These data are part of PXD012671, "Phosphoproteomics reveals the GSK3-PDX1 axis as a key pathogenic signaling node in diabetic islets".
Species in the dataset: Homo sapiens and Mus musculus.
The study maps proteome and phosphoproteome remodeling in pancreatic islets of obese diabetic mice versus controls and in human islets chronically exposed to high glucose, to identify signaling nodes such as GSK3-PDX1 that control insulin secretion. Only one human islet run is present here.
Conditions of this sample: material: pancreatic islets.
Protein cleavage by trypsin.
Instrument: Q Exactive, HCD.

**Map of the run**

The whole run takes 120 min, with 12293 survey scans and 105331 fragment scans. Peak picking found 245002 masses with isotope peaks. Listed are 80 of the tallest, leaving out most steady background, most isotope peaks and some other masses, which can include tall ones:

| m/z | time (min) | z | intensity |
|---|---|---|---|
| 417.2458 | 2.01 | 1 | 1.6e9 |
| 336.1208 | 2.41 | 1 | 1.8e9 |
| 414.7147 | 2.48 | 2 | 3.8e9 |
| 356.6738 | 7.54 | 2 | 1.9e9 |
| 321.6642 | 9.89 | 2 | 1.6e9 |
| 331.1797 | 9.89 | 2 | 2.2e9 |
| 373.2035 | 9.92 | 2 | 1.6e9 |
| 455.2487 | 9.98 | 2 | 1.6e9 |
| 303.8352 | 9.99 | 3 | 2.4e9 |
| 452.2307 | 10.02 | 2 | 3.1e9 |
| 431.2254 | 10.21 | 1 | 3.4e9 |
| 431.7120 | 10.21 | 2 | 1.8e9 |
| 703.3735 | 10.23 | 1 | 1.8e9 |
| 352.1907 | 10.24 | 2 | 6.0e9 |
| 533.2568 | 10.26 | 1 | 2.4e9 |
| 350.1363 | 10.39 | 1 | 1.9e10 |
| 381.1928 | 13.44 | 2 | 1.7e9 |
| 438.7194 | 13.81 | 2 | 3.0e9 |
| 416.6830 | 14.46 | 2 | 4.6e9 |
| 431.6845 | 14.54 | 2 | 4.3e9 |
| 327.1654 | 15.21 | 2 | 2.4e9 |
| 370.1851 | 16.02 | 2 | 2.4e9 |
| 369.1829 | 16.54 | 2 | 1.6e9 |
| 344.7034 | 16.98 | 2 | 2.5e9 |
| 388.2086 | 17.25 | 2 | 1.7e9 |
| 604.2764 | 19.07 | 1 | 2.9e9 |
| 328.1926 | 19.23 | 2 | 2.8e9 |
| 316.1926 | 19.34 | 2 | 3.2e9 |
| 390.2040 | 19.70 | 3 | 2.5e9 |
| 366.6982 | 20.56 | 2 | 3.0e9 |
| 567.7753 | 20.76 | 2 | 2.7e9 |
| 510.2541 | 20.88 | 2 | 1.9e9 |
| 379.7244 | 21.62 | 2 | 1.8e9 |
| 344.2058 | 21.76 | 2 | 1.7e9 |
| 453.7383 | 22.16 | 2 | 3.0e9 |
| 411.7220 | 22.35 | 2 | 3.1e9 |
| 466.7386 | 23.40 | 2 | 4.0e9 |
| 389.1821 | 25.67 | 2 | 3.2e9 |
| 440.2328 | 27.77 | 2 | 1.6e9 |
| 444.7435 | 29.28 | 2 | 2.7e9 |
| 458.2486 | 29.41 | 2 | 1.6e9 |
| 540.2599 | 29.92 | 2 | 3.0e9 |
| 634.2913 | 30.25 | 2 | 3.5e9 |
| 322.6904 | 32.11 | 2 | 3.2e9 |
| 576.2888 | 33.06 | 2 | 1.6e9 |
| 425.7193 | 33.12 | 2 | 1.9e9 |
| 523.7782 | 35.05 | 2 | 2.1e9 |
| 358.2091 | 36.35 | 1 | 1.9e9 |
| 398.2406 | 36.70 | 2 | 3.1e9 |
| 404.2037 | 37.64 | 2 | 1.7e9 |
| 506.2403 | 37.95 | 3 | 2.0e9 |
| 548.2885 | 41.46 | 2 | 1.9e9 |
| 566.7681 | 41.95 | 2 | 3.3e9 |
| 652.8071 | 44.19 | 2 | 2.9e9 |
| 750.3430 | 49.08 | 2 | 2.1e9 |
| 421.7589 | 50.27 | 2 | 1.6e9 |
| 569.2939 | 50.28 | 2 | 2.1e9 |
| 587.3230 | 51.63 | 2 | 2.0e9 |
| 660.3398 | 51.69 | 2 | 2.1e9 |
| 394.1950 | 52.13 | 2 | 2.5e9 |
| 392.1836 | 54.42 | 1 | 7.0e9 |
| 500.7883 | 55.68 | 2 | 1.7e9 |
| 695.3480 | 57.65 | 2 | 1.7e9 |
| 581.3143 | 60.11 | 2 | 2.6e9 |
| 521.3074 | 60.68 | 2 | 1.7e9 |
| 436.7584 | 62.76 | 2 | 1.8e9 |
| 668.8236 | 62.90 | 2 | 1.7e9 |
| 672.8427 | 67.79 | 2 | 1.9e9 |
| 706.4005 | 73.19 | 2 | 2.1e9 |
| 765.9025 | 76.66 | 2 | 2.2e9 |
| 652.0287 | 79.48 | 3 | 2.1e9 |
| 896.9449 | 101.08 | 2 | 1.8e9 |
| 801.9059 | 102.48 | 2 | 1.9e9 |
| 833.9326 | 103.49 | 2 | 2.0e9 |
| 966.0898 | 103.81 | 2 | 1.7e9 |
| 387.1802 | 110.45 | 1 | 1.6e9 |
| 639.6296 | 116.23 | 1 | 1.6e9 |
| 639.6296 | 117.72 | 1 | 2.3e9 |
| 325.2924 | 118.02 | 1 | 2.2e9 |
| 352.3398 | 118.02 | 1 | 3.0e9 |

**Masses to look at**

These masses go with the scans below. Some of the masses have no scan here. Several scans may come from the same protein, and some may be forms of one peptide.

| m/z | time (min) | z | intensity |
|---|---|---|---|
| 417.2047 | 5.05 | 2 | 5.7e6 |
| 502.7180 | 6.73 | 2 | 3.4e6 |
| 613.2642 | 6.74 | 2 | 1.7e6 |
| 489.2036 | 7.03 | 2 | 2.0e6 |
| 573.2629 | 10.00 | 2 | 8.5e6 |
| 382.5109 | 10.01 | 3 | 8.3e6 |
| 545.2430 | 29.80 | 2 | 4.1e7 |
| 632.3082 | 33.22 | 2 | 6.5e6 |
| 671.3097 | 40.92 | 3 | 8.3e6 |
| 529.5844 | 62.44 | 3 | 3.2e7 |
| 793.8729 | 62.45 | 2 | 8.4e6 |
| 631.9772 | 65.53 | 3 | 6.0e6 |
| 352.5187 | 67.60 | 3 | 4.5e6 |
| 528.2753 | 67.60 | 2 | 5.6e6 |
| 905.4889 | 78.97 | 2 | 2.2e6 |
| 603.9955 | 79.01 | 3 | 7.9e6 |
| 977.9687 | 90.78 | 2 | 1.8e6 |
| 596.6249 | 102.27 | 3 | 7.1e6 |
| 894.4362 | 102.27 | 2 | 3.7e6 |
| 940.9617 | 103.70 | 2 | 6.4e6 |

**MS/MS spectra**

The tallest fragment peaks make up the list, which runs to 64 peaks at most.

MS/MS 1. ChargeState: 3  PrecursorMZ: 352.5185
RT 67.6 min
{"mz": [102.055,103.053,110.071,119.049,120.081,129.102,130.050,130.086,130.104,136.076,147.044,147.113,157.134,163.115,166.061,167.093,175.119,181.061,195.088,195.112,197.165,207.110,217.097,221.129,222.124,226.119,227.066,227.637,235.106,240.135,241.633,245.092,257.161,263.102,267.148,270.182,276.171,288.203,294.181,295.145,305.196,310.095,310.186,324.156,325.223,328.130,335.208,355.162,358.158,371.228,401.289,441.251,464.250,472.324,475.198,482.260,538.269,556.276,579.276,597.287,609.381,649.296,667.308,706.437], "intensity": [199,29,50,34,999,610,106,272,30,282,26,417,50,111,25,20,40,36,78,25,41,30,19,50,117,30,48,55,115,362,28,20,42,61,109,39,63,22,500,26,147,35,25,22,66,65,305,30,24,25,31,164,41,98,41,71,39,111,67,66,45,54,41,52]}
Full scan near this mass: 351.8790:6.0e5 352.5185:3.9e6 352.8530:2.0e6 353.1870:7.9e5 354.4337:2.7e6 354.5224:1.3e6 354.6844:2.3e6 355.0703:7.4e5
Peak identities:
| m/z | ion |
|---|---|
| 102.055 | a1 |
| 120.081 | imm(F) |
| 129.102 | y1-18 |
| 130.086 | y1-17 |
| 130.104 | y1-18 iso1 |
| 147.113 | y1 |
| 221.129 | y3^2+ |
| 235.106 | internal DF-28 |
| 240.135 | b2-18 |
| 241.633 | b4-18^2+ |
| 263.102 | internal DF |
| 267.148 | internal FF-28 |
| 276.171 | y2-18 |
| 294.181 | y2 |
| 295.145 | internal FF |
| 358.158 | internal LED |
| 371.228 | b3 |
| 441.251 | y3 |
| 482.260 | b4-18 |
| 538.269 | y4-18 |
| 556.276 | y4 |
| 597.287 | b5-18 |
| 667.308 | y5-18 |
Best match: EKLEDFFK, 99%
From: Sorting nexin-6 (SNX6, Q9UNH7)

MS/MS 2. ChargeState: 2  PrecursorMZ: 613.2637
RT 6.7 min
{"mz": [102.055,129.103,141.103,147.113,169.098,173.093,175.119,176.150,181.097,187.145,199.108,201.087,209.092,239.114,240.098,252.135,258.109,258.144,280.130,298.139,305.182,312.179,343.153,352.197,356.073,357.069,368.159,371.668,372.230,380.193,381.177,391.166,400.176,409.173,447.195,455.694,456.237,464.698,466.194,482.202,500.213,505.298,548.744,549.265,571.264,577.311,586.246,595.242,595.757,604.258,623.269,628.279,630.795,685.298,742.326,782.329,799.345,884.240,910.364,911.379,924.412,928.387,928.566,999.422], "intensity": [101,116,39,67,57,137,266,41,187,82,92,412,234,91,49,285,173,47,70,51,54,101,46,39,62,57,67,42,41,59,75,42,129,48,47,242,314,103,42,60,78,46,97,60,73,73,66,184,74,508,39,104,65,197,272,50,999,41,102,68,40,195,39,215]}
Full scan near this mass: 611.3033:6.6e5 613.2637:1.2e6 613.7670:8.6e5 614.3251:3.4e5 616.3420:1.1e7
Peak identities:
| m/z | ion |
|---|---|
| 102.055 | a1 |
| 141.103 | internal PA-28 |
| 169.098 | internal PA |
| 173.093 | internal AE-28 |
| 175.119 | y1 |
| 199.108 | a2 |
| 201.087 | internal AE |
| 209.092 | b2-18 |
| 240.098 | internal AEG-18 |
| 258.109 | internal AEG |
| 280.130 | b3-18 |
| 298.139 | b3 |
| 312.179 | y2 |
| 343.153 | y7^2+ |
| 371.668 | y8^2+ |
| 391.166 | y9-18^2+ |
| 400.176 | y9^2+ |
| 409.173 | b4-18 |
| 455.694 | y10-18^2+ |
| 456.237 | y4 |
| 464.698 | y10^2+ |
| 466.194 | b5-18 |
| 500.213 | y11^2+ |
| 548.744 | y12^2+ |
| 571.264 | y5 |
| 604.258 | parent-18^2+ |
| 628.279 | y6 |
| 685.298 | y7 |
| 742.326 | y8 |
| 782.329 | y9-17 |
| 799.345 | y9 |
| 910.364 | y10-18 |
| 928.387 | y10 |
| 999.422 | y11 |
Best match: EPAEGGGGDGSHR, 99%
From: Synaptic vesicle membrane protein VAT-1 homolog-like (VAT1L, Q9HCJ6)

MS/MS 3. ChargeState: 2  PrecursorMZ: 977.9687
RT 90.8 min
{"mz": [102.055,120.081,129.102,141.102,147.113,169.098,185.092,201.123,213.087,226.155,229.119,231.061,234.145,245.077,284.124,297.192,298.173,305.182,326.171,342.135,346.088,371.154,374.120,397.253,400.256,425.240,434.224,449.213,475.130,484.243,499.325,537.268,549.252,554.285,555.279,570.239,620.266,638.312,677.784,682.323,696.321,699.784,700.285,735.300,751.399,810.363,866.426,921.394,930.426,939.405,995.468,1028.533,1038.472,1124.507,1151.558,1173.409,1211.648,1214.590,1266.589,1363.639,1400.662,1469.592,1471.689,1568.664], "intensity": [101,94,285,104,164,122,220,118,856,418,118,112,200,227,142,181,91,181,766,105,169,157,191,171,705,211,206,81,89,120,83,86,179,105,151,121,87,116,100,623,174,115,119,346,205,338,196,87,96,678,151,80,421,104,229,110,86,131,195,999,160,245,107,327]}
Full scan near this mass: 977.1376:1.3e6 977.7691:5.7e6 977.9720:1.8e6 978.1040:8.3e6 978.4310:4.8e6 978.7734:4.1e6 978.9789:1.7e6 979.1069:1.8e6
Peak identities:
| m/z | ion |
|---|---|
| 102.055 | imm(E) |
| 129.102 | y1-18 |
| 147.113 | y1 |
| 185.092 | b2 |
| 371.154 | b4 |
| 400.256 | y4 |
| 484.243 | b5 |
| 499.325 | y5 |
| 537.268 | b6-18 |
| 555.279 | b6 |
| 1028.533 | y10 |
| 1214.590 | y12 |
| 1400.662 | y13 |
| 1471.689 | y14 |
Best match: SPGELAWDAAEEAEVPGVK, 90%
From: Chloride intracellular channel protein 6 (CLIC6, Q96NY7)
Likely interfering peptide: APKPEDIDEEDDDVPDLVENFDEASK [z=3] - b2 169.098, y2 234.145, b3 297.192, y3 305.182, y4 434.224, y5 549.252, b6 638.312, y6 696.321, b7 751.399, y7 810.363, b8 866.426, y8 939.405, b9 995.468, y9 1038.472, b10 1124.507, y10 1151.558, y11 1266.589, y12 1363.639, b13 1469.592, b14 1568.664

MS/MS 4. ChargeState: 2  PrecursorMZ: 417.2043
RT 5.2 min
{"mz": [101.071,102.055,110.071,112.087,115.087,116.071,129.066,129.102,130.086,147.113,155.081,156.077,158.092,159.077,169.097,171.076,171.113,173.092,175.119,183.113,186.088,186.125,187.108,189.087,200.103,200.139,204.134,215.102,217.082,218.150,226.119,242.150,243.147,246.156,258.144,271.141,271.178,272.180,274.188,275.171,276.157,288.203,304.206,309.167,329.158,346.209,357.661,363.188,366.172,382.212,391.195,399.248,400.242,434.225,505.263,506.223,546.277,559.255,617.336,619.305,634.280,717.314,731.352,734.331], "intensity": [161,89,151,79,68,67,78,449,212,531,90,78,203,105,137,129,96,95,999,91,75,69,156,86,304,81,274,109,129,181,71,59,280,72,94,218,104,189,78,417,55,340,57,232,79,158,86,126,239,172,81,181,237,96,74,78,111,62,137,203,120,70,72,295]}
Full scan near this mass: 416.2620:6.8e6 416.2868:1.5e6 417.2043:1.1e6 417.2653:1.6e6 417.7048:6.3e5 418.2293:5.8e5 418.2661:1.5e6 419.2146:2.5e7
Peak identities:
| m/z | ion |
|---|---|
| 102.055 | imm(E) |
| 129.102 | y1-18 |
| 130.086 | y1-17 |
| 147.113 | y1 |
| 187.108 | a2 |
| 215.102 | b2 |
| 258.144 | y2-18 |
| 276.157 | y2 |
| 363.188 | y3 |
| 434.225 | y4 |
| 505.263 | y5 |
| 619.305 | y6 |
| 734.331 | y7 |
Best match: VDNAASEK, 99%
From: Cleavage stimulation factor subunit 2 (CSTF2, P33240) (or a close relative)

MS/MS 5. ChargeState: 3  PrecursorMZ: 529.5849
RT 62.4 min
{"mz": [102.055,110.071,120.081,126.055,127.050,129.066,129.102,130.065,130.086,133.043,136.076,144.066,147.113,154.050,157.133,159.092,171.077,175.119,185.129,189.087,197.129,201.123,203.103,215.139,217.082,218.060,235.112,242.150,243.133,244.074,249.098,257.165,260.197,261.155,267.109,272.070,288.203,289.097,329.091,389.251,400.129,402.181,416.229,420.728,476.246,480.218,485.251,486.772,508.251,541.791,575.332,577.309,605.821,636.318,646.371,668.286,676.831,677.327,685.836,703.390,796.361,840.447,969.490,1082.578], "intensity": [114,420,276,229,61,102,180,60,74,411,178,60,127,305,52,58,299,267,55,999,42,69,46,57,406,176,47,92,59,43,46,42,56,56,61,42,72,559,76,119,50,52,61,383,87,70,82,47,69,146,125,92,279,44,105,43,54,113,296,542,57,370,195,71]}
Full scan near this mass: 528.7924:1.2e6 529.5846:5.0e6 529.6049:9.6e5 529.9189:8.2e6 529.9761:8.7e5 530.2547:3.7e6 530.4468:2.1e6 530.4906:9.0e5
Peak identities:
| m/z | ion |
|---|---|
| 102.055 | imm(E) |
| 110.071 | imm(H) |
| 129.066 | internal GA |
| 133.043 | imm(C(cam)) |
| 157.133 | internal AL-28 |
| 159.092 | imm(W) |
| 175.119 | y1 |
| 185.129 | internal AL |
| 189.087 | a2 |
| 197.129 | internal TL-18 |
| 215.139 | internal TL |
| 217.082 | b2 |
| 218.060 | internal C(cam)G |
| 242.150 | internal GAL |
| 243.133 | internal LE |
| 249.098 | internal EH-18 |
| 267.109 | internal EH |
| 288.203 | y2 |
| 289.097 | internal C(cam)GA |
| 389.251 | y3 |
| 402.181 | internal C(cam)GAL |
| 420.728 | y7^2+ |
| 476.246 | y8-18^2+ |
| 485.251 | y8^2+ |
| 541.791 | y9^2+ |
| 575.332 | y4 |
| 577.309 | y10^2+ |
| 605.821 | y11^2+ |
| 646.371 | y5 |
| 676.831 | y12-18^2+ |
| 677.327 | y12-17^2+ |
| 685.836 | y12^2+ |
| 703.390 | y6 |
| 840.447 | y7 |
| 969.490 | y8 |
| 1082.578 | y9 |
Best match: SEC(cam)GALEHGAWTLR, 99%
From: Cryptic family protein 1B (CFC1B, P0CG36) (or a close relative)

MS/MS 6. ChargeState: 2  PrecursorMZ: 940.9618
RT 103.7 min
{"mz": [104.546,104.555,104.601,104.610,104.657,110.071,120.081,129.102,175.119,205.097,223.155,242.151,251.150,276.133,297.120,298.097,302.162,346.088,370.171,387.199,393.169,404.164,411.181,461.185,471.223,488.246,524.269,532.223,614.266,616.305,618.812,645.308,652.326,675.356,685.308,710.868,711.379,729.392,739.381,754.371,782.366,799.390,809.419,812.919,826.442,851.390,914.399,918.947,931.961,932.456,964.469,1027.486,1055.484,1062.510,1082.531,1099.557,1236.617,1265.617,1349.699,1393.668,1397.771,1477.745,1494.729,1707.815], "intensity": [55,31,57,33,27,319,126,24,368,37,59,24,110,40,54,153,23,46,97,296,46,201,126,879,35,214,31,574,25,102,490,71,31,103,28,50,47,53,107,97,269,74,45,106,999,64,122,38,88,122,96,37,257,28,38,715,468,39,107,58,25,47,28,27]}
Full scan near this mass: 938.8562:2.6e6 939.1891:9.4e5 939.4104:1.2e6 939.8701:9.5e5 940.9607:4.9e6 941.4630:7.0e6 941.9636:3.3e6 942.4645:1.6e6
Peak identities:
| m/z | ion |
|---|---|
| 110.071 | imm(H) |
| 120.081 | imm(F) |
| 175.119 | y1 |
| 205.097 | internal FG |
| 223.155 | internal LH-28 |
| 242.151 | internal LQ |
| 251.150 | internal LH |
| 276.133 | internal FGA |
| 298.097 | internal HC(cam) |
| 370.171 | y3-17 |
| 387.199 | y3 |
| 404.164 | b3 |
| 411.181 | internal LHC(cam) |
| 461.185 | b4 |
| 471.223 | y4-17 |
| 488.246 | y4 |
| 532.223 | b5 |
| 616.305 | y5 |
| 618.812 | y10^2+ |
| 645.308 | b6 |
| 652.326 | internal PLQTPD |
| 675.356 | y11^2+ |
| 710.868 | y12^2+ |
| 711.379 | y6-18 |
| 729.392 | y6 |
| 739.381 | y13^2+ |
| 754.371 | a7 |
| 782.366 | b7 |
| 809.419 | y7-17 |
| 812.919 | y14^2+ |
| 826.442 | y7 |
| 931.961 | parent-18^2+ |
| 932.456 | parent-17^2+ |
| 1027.486 | a9 |
| 1055.484 | b9 |
| 1082.531 | y9-17 |
| 1099.557 | y9 |
| 1236.617 | y10 |
| 1265.617 | b11 |
| 1349.699 | y11 |
| 1393.668 | b12 |
| 1494.729 | b13 |
Best match: C(pyrocam)IFGALHC(cam)LPLQTPDR, 75%; else another sequence or form, 25%
From: Cryptic family protein 1B (CFC1B, P0CG36) (or a close relative), if the peptide is right

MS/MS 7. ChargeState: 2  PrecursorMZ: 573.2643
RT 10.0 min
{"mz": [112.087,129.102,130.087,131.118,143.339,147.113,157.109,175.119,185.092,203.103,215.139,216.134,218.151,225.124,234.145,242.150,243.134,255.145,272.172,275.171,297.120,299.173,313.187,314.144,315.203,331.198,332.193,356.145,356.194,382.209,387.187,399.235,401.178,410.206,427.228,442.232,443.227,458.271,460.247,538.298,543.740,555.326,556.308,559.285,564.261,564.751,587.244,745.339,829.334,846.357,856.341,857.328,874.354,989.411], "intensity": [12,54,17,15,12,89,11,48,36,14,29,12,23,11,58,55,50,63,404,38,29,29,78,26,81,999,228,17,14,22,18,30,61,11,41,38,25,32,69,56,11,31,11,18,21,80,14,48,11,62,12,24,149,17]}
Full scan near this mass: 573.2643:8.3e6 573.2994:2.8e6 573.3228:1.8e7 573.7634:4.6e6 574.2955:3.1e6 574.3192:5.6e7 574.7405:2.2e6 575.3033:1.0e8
Peak identities:
| m/z | ion |
|---|---|
| 112.087 | imm(R-17) |
| 157.109 | y1-18 |
| 175.119 | y1 |
| 255.145 | y2-17 |
| 272.172 | y2 |
| 401.178 | b3 |
| 559.285 | y5 |
| 564.261 | parent-18^2+ |
| 564.751 | parent-17^2+ |
| 587.244 | b5 |
| 846.357 | a8 |
| 856.341 | b8-18 |
| 857.328 | b8-17 |
| 874.354 | b8 |
| 989.411 | y9 |
Best match: REDGEASEPR, 99%
From: Chloride intracellular channel protein 6 (CLIC6, Q96NY7)

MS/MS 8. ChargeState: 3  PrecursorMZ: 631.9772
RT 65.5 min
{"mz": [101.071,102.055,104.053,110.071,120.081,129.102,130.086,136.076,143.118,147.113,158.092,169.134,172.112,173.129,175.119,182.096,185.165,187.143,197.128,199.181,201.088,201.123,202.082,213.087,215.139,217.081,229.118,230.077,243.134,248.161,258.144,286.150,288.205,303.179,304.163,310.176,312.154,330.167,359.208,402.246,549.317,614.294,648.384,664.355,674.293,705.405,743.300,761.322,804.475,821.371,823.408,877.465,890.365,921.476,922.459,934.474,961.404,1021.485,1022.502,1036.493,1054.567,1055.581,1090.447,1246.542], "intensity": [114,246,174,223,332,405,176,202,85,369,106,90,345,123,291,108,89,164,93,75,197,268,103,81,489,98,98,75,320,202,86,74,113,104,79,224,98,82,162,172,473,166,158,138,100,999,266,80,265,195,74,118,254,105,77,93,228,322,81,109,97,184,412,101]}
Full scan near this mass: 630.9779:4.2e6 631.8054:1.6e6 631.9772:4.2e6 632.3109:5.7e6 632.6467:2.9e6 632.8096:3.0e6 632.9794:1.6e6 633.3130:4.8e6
Peak identities:
| m/z | ion |
|---|---|
| 101.071 | imm(Q) |
| 102.055 | a1 |
| 104.053 | imm(M) |
| 120.081 | imm(F) |
| 158.092 | y1-17 |
| 175.119 | y1 |
| 201.088 | internal EA |
| 201.123 | internal EV-28 |
| 217.081 | internal SE |
| 229.118 | internal EV |
| 286.150 | b2 |
| 303.179 | y2 |
| 304.163 | internal GVF |
| 402.246 | y3 |
| 549.317 | y4 |
| 648.384 | y5 |
| 674.293 | b5 |
| 705.405 | y6 |
| 761.322 | b6 |
| 804.475 | y7 |
| 890.365 | b7 |
| 961.404 | b8 |
| 1090.447 | b9 |
| 1246.542 | b11 |
Best match: EREQMSEAEVGVFVQR, 99%
From: Enoyl-CoA hydratase domain-containing protein 2, mitochondrial (ECHDC2, Q86YB7)

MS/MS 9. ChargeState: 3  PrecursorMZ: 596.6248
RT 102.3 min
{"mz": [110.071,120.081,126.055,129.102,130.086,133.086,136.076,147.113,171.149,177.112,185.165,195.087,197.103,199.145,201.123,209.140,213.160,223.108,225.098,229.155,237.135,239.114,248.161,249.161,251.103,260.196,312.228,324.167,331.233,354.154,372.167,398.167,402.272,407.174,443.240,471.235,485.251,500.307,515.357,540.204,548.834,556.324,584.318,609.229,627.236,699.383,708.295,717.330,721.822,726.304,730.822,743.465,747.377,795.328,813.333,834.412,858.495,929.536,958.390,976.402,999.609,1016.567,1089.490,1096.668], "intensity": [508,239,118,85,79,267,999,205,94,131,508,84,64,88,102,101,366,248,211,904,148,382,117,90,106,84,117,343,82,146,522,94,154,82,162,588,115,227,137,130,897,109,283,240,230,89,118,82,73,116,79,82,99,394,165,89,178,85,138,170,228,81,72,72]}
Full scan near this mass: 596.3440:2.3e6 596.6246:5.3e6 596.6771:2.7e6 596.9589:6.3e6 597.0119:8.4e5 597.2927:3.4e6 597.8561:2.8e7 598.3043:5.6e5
Peak identities:
| m/z | ion |
|---|---|
| 110.071 | imm(H) |
| 120.081 | imm(F) |
| 136.076 | imm(Y) |
| 229.155 | y2 |
| 239.114 | b2 |
| 324.167 | internal SHV |
| 354.154 | internal FSH-18 |
| 372.167 | internal FSH |
| 398.167 | b8-18^2+ |
| 407.174 | b8^2+ |
| 471.235 | internal FSHV |
| 485.251 | internal LFSH |
| 540.204 | b5 |
| 609.229 | b6-18 |
| 627.236 | b6 |
| 699.383 | y6 |
| 708.295 | b7-18 |
| 721.822 | b13-18^2+ |
| 726.304 | b7 |
| 730.822 | b13^2+ |
| 795.328 | b8-18 |
| 813.333 | b8 |
| 958.390 | b9-18 |
| 976.402 | b9 |
| 1089.490 | b10 |
Best match: THN(deam)GESVSYLFSHVPL, 95%
From: Ribose-phosphate pyrophosphokinase 1 (PRPS1, P60891) (or a close relative)

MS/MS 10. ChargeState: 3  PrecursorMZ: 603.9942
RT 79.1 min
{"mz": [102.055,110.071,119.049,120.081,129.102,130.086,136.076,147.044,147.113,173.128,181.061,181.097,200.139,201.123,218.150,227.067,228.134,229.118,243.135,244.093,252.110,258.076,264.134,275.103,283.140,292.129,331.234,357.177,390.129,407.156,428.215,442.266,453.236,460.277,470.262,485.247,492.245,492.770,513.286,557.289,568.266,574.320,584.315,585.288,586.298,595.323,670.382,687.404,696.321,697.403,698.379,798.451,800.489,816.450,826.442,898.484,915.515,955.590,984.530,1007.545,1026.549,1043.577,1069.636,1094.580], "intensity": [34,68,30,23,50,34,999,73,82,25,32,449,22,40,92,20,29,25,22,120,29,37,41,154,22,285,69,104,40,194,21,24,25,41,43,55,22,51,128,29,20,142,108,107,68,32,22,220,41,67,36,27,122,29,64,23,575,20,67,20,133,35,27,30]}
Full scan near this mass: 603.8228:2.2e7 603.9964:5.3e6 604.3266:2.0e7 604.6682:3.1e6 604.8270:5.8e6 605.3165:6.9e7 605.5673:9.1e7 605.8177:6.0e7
Peak identities:
| m/z | ion |
|---|---|
| 102.055 | imm(E) |
| 129.102 | y1-18 |
| 130.086 | y1-17 |
| 147.113 | y1 |
| 485.247 | b5 |
| 492.770 | y9^2+ |
| 557.289 | y10^2+ |
| 584.315 | b6 |
| 697.403 | b7 |
| 798.451 | a8 |
| 816.450 | y7 |
| 826.442 | b8 |
| 984.530 | y9 |
Best match: RAAGEVLEPANLLAEEK, 90%
From: V-type proton ATPase subunit D (ATP6V1D, Q9Y5K8)

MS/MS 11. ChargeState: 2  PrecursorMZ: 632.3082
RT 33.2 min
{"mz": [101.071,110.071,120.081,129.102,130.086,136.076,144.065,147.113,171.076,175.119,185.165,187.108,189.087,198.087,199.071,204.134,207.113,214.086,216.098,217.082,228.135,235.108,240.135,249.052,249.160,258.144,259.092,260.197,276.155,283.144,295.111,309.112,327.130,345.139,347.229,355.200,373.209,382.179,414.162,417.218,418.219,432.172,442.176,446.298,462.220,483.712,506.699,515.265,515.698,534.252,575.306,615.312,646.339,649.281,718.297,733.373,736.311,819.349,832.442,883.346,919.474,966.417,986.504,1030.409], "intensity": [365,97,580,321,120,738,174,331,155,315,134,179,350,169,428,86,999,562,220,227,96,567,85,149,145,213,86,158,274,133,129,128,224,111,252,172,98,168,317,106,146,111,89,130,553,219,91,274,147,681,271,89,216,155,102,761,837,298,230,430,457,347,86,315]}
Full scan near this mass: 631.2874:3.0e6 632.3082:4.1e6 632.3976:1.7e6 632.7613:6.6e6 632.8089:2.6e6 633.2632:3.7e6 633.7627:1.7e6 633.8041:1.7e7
Peak identities:
| m/z | ion |
|---|---|
| 101.071 | imm(Q) |
| 129.102 | y1-18 |
| 130.086 | y1-17 |
| 147.113 | y1 |
| 189.087 | a2 |
| 199.071 | b2-18 |
| 217.082 | b2 |
| 258.144 | y2-18 |
| 276.155 | y2 |
| 327.130 | b3-18 |
| 345.139 | b3 |
| 414.162 | b4-18 |
| 432.172 | b4 |
| 462.220 | y4 |
| 515.265 | y10-18^2+ |
| 575.306 | y5 |
| 646.339 | y6 |
| 733.373 | y7 |
| 832.442 | y8 |
| 919.474 | y9 |
Best match: DTQSVSAIGEEK, 99%
From: RNA-binding protein 28 (RBM28, Q9NW13)

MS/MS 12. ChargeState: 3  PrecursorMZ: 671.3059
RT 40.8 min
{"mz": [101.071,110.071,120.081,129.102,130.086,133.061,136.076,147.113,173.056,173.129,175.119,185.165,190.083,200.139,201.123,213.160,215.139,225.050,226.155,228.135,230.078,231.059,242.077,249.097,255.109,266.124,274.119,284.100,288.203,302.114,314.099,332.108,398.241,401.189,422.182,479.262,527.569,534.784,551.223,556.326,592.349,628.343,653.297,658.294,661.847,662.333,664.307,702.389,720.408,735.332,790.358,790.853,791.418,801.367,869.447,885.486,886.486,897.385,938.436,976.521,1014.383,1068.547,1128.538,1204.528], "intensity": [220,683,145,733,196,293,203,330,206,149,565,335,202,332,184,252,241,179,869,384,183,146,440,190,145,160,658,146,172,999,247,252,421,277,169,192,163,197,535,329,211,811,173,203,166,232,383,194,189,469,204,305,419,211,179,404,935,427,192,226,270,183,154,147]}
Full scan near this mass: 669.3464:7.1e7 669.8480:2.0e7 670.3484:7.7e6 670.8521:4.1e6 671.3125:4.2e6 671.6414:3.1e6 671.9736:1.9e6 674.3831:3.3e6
Peak identities:
| m/z | ion |
|---|---|
| 101.071 | imm(Q) |
| 110.071 | imm(H) |
| 175.119 | y1 |
| 274.119 | a2 |
| 284.100 | b2-18 |
| 302.114 | b2 |
| 401.189 | y6^2+ |
| 422.182 | y3 |
| 551.223 | y4 |
| 658.294 | y11-17^2+ |
| 664.307 | y5 |
| 735.332 | y12^2+ |
| 790.358 | b6-18 |
| 790.853 | y13-17^2+ |
| 801.367 | y6 |
| 1204.528 | y10 |
Best match: DWIQHQNTSTHIESC(cam)R, 99%
From: Zinc finger protein 638 (ZNF638, Q14966)

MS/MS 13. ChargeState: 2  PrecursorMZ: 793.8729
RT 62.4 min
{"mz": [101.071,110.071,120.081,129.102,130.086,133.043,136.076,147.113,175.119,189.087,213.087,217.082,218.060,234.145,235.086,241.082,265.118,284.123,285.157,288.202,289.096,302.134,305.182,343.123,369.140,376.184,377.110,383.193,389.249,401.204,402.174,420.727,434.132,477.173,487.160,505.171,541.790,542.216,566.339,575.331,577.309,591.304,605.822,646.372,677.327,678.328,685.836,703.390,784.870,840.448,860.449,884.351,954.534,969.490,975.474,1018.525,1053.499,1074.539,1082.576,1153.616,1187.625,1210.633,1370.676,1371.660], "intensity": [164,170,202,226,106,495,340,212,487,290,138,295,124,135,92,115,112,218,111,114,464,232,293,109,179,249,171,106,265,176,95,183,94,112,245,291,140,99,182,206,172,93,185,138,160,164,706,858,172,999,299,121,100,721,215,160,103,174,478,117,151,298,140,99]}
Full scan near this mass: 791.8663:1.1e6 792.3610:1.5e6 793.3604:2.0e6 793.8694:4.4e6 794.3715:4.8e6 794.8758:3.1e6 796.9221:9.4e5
Same neutral mass as scan 5, at another charge and at about the same time. Shared peaks include that scan's y7, y7^2+, y8, y9, y9^2+, y10^2+, y11^2+ and y12^2+.
Peak identities:
| m/z | ion |
|---|---|
| 110.071 | imm(H) |
| 133.043 | imm(C(cam)) |
| 175.119 | y1 |
| 189.087 | a2 |
| 217.082 | b2 |
| 218.060 | internal C(cam)G |
| 288.202 | y2 |
| 289.096 | internal C(cam)GA |
| 377.110 | b3 |
| 389.249 | y3 |
| 420.727 | y7^2+ |
| 434.132 | b4 |
| 477.173 | a5 |
| 487.160 | b5-18 |
| 505.171 | b5 |
| 541.790 | y9^2+ |
| 575.331 | y4 |
| 577.309 | y10^2+ |
| 605.822 | y11^2+ |
| 646.372 | y5 |
| 677.327 | y12-17^2+ |
| 685.836 | y12^2+ |
| 703.390 | y6 |
| 784.870 | parent-18^2+ |
| 840.448 | y7 |
| 884.351 | b8 |
| 969.490 | y8 |
| 1082.576 | y9 |
| 1153.616 | y10 |
| 1210.633 | y11 |
| 1370.676 | y12 |
Best match: SEC(cam)GALEHGAWTLR, 99%
From: Cryptic family protein 1B (CFC1B, P0CG36) (or a close relative)

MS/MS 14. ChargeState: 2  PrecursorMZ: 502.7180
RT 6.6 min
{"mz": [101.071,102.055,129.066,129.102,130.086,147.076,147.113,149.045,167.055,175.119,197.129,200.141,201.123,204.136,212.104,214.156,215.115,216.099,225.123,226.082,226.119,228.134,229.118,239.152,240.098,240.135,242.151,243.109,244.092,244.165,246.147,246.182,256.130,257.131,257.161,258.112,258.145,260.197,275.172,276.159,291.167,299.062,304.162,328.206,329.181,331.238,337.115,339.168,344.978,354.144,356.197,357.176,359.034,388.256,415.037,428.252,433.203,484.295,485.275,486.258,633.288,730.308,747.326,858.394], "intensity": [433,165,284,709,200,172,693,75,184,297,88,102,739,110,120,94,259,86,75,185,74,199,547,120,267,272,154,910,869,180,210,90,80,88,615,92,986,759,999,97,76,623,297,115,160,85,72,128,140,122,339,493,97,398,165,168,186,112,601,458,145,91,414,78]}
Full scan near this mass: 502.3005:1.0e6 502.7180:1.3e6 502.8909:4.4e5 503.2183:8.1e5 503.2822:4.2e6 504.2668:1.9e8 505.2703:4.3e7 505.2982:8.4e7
Peak identities:
| m/z | ion |
|---|---|
| 101.071 | imm(Q) |
| 102.055 | a1 |
| 175.119 | y1 |
| 240.098 | b2-18 |
| 258.112 | b2 |
| 304.162 | y2 |
| 354.144 | b3-18 |
| 433.203 | y3 |
| 633.288 | y5 |
| 730.308 | y6-17 |
| 747.326 | y6 |
Best match: EQNEAEER, 90%
From: Zinc finger protein 638 (ZNF638, Q14966)

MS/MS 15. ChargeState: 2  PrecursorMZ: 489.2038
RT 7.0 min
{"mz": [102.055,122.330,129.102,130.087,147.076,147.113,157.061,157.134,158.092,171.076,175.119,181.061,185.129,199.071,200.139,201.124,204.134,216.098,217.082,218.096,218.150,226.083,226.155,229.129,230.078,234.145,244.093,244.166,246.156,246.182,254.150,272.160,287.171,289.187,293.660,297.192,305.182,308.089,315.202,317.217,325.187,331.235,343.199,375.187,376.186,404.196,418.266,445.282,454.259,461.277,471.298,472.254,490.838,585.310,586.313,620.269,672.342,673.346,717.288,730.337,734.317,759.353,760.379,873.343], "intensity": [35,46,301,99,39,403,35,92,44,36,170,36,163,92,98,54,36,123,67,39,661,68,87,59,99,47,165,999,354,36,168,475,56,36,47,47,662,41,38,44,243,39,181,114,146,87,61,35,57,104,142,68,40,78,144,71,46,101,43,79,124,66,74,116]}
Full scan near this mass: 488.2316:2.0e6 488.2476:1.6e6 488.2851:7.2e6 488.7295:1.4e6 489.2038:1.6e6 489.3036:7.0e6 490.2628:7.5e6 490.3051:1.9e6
Peak identities:
| m/z | ion |
|---|---|
| 102.055 | imm(E) |
| 129.102 | y1-18 |
| 130.087 | y1-17 |
| 147.113 | y1 |
| 216.098 | a2 |
| 226.083 | b2-18 |
| 226.155 | y2-18 |
| 244.093 | b2 |
| 244.166 | y2 |
| 404.196 | y3 |
| 620.269 | y5 |
| 717.288 | y6-17 |
| 734.317 | y6 |
Best match: NENSEC(cam)PK, 98%
From: RNA-binding protein 28 (RBM28, Q9NW13)

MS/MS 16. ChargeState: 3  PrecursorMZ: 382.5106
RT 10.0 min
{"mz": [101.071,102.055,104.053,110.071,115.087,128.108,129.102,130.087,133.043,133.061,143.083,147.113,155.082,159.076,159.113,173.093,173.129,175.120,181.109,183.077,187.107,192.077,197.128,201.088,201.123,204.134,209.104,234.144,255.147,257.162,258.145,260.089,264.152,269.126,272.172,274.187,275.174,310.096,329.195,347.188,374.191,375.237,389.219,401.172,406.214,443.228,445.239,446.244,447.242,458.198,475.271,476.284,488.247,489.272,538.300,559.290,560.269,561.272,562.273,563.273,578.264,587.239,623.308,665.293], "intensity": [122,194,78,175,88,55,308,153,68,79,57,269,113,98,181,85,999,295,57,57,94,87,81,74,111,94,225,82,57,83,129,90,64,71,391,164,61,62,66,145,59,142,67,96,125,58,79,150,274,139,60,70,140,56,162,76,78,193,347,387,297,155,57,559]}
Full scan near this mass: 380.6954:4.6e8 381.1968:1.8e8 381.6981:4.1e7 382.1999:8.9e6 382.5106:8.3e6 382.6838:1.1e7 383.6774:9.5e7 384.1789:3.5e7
The same neutral mass as scan 7, at another charge and at about the same time. Recurring here: that scan's b3, b5, y1, y2 and y5.
Peak identities:
| m/z | ion |
|---|---|
| 102.055 | imm(E) |
| 175.120 | y1 |
| 255.147 | y2-17 |
| 269.126 | b2-17 |
| 272.172 | y2 |
| 401.172 | b3 |
| 458.198 | b4 |
| 488.247 | y4 |
| 559.290 | y5 |
| 587.239 | b5 |
Best match: REDGEASEPR, 90%
From: Chloride intracellular channel protein 6 (CLIC6, Q96NY7)

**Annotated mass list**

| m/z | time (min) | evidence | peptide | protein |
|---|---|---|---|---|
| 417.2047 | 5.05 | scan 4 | VDNAASEK | CSTF2 (or a close relative) |
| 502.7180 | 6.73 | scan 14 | EQNEAEER | ZNF638 |
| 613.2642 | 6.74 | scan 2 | EPAEGGGGDGSHR | VAT1L |
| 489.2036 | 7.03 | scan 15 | NENSEC(cam)PK | RBM28 |
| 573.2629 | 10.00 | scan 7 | REDGEASEPR | CLIC6 |
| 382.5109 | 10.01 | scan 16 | REDGEASEPR | CLIC6 |
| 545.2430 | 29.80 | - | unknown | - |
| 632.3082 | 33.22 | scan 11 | DTQSVSAIGEEK | RBM28 |
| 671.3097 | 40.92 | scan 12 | DWIQHQNTSTHIESC(cam)R | ZNF638 |
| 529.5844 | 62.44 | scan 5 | SEC(cam)GALEHGAWTLR | CFC1B (or a close relative) |
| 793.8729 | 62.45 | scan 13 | SEC(cam)GALEHGAWTLR | CFC1B (or a close relative) |
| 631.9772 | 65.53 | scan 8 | EREQMSEAEVGVFVQR | ECHDC2 |
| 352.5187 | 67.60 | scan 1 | EKLEDFFK | SNX6 |
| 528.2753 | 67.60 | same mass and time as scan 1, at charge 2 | EKLEDFFK | SNX6 |
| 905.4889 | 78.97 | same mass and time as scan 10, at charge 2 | RAAGEVLEPANLLAEEK | ATP6V1D |
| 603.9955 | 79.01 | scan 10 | RAAGEVLEPANLLAEEK | ATP6V1D |
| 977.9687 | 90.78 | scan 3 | SPGELAWDAAEEAEVPGVK | CLIC6 |
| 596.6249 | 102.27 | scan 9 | THN(deam)GESVSYLFSHVPL | PRPS1 (or a close relative) |
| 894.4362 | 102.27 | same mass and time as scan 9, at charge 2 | THN(deam)GESVSYLFSHVPL | PRPS1 (or a close relative) |
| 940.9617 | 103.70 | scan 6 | C(pyrocam)IFGALHC(cam)LPLQTPDR (uncertain) | CFC1B (or a close relative), if the peptide is right |

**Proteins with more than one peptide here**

- Scans 3, 7 and 16: 2 peptides of Chloride intracellular channel protein 6 (CLIC6, Q96NY7). These scans cover residues 322-340 and 436-445 of its 704 residues.
- Scans 11 and 15: 2 peptides of RNA-binding protein 28 (RBM28, Q9NW13). These scans cover residues 92-99 and 197-208 of its 759 residues.
- Scans 12 and 14: 2 peptides of Zinc finger protein 638 (ZNF638, Q14966). These scans cover residues 440-455 and 1968-1975 of its 1978 residues.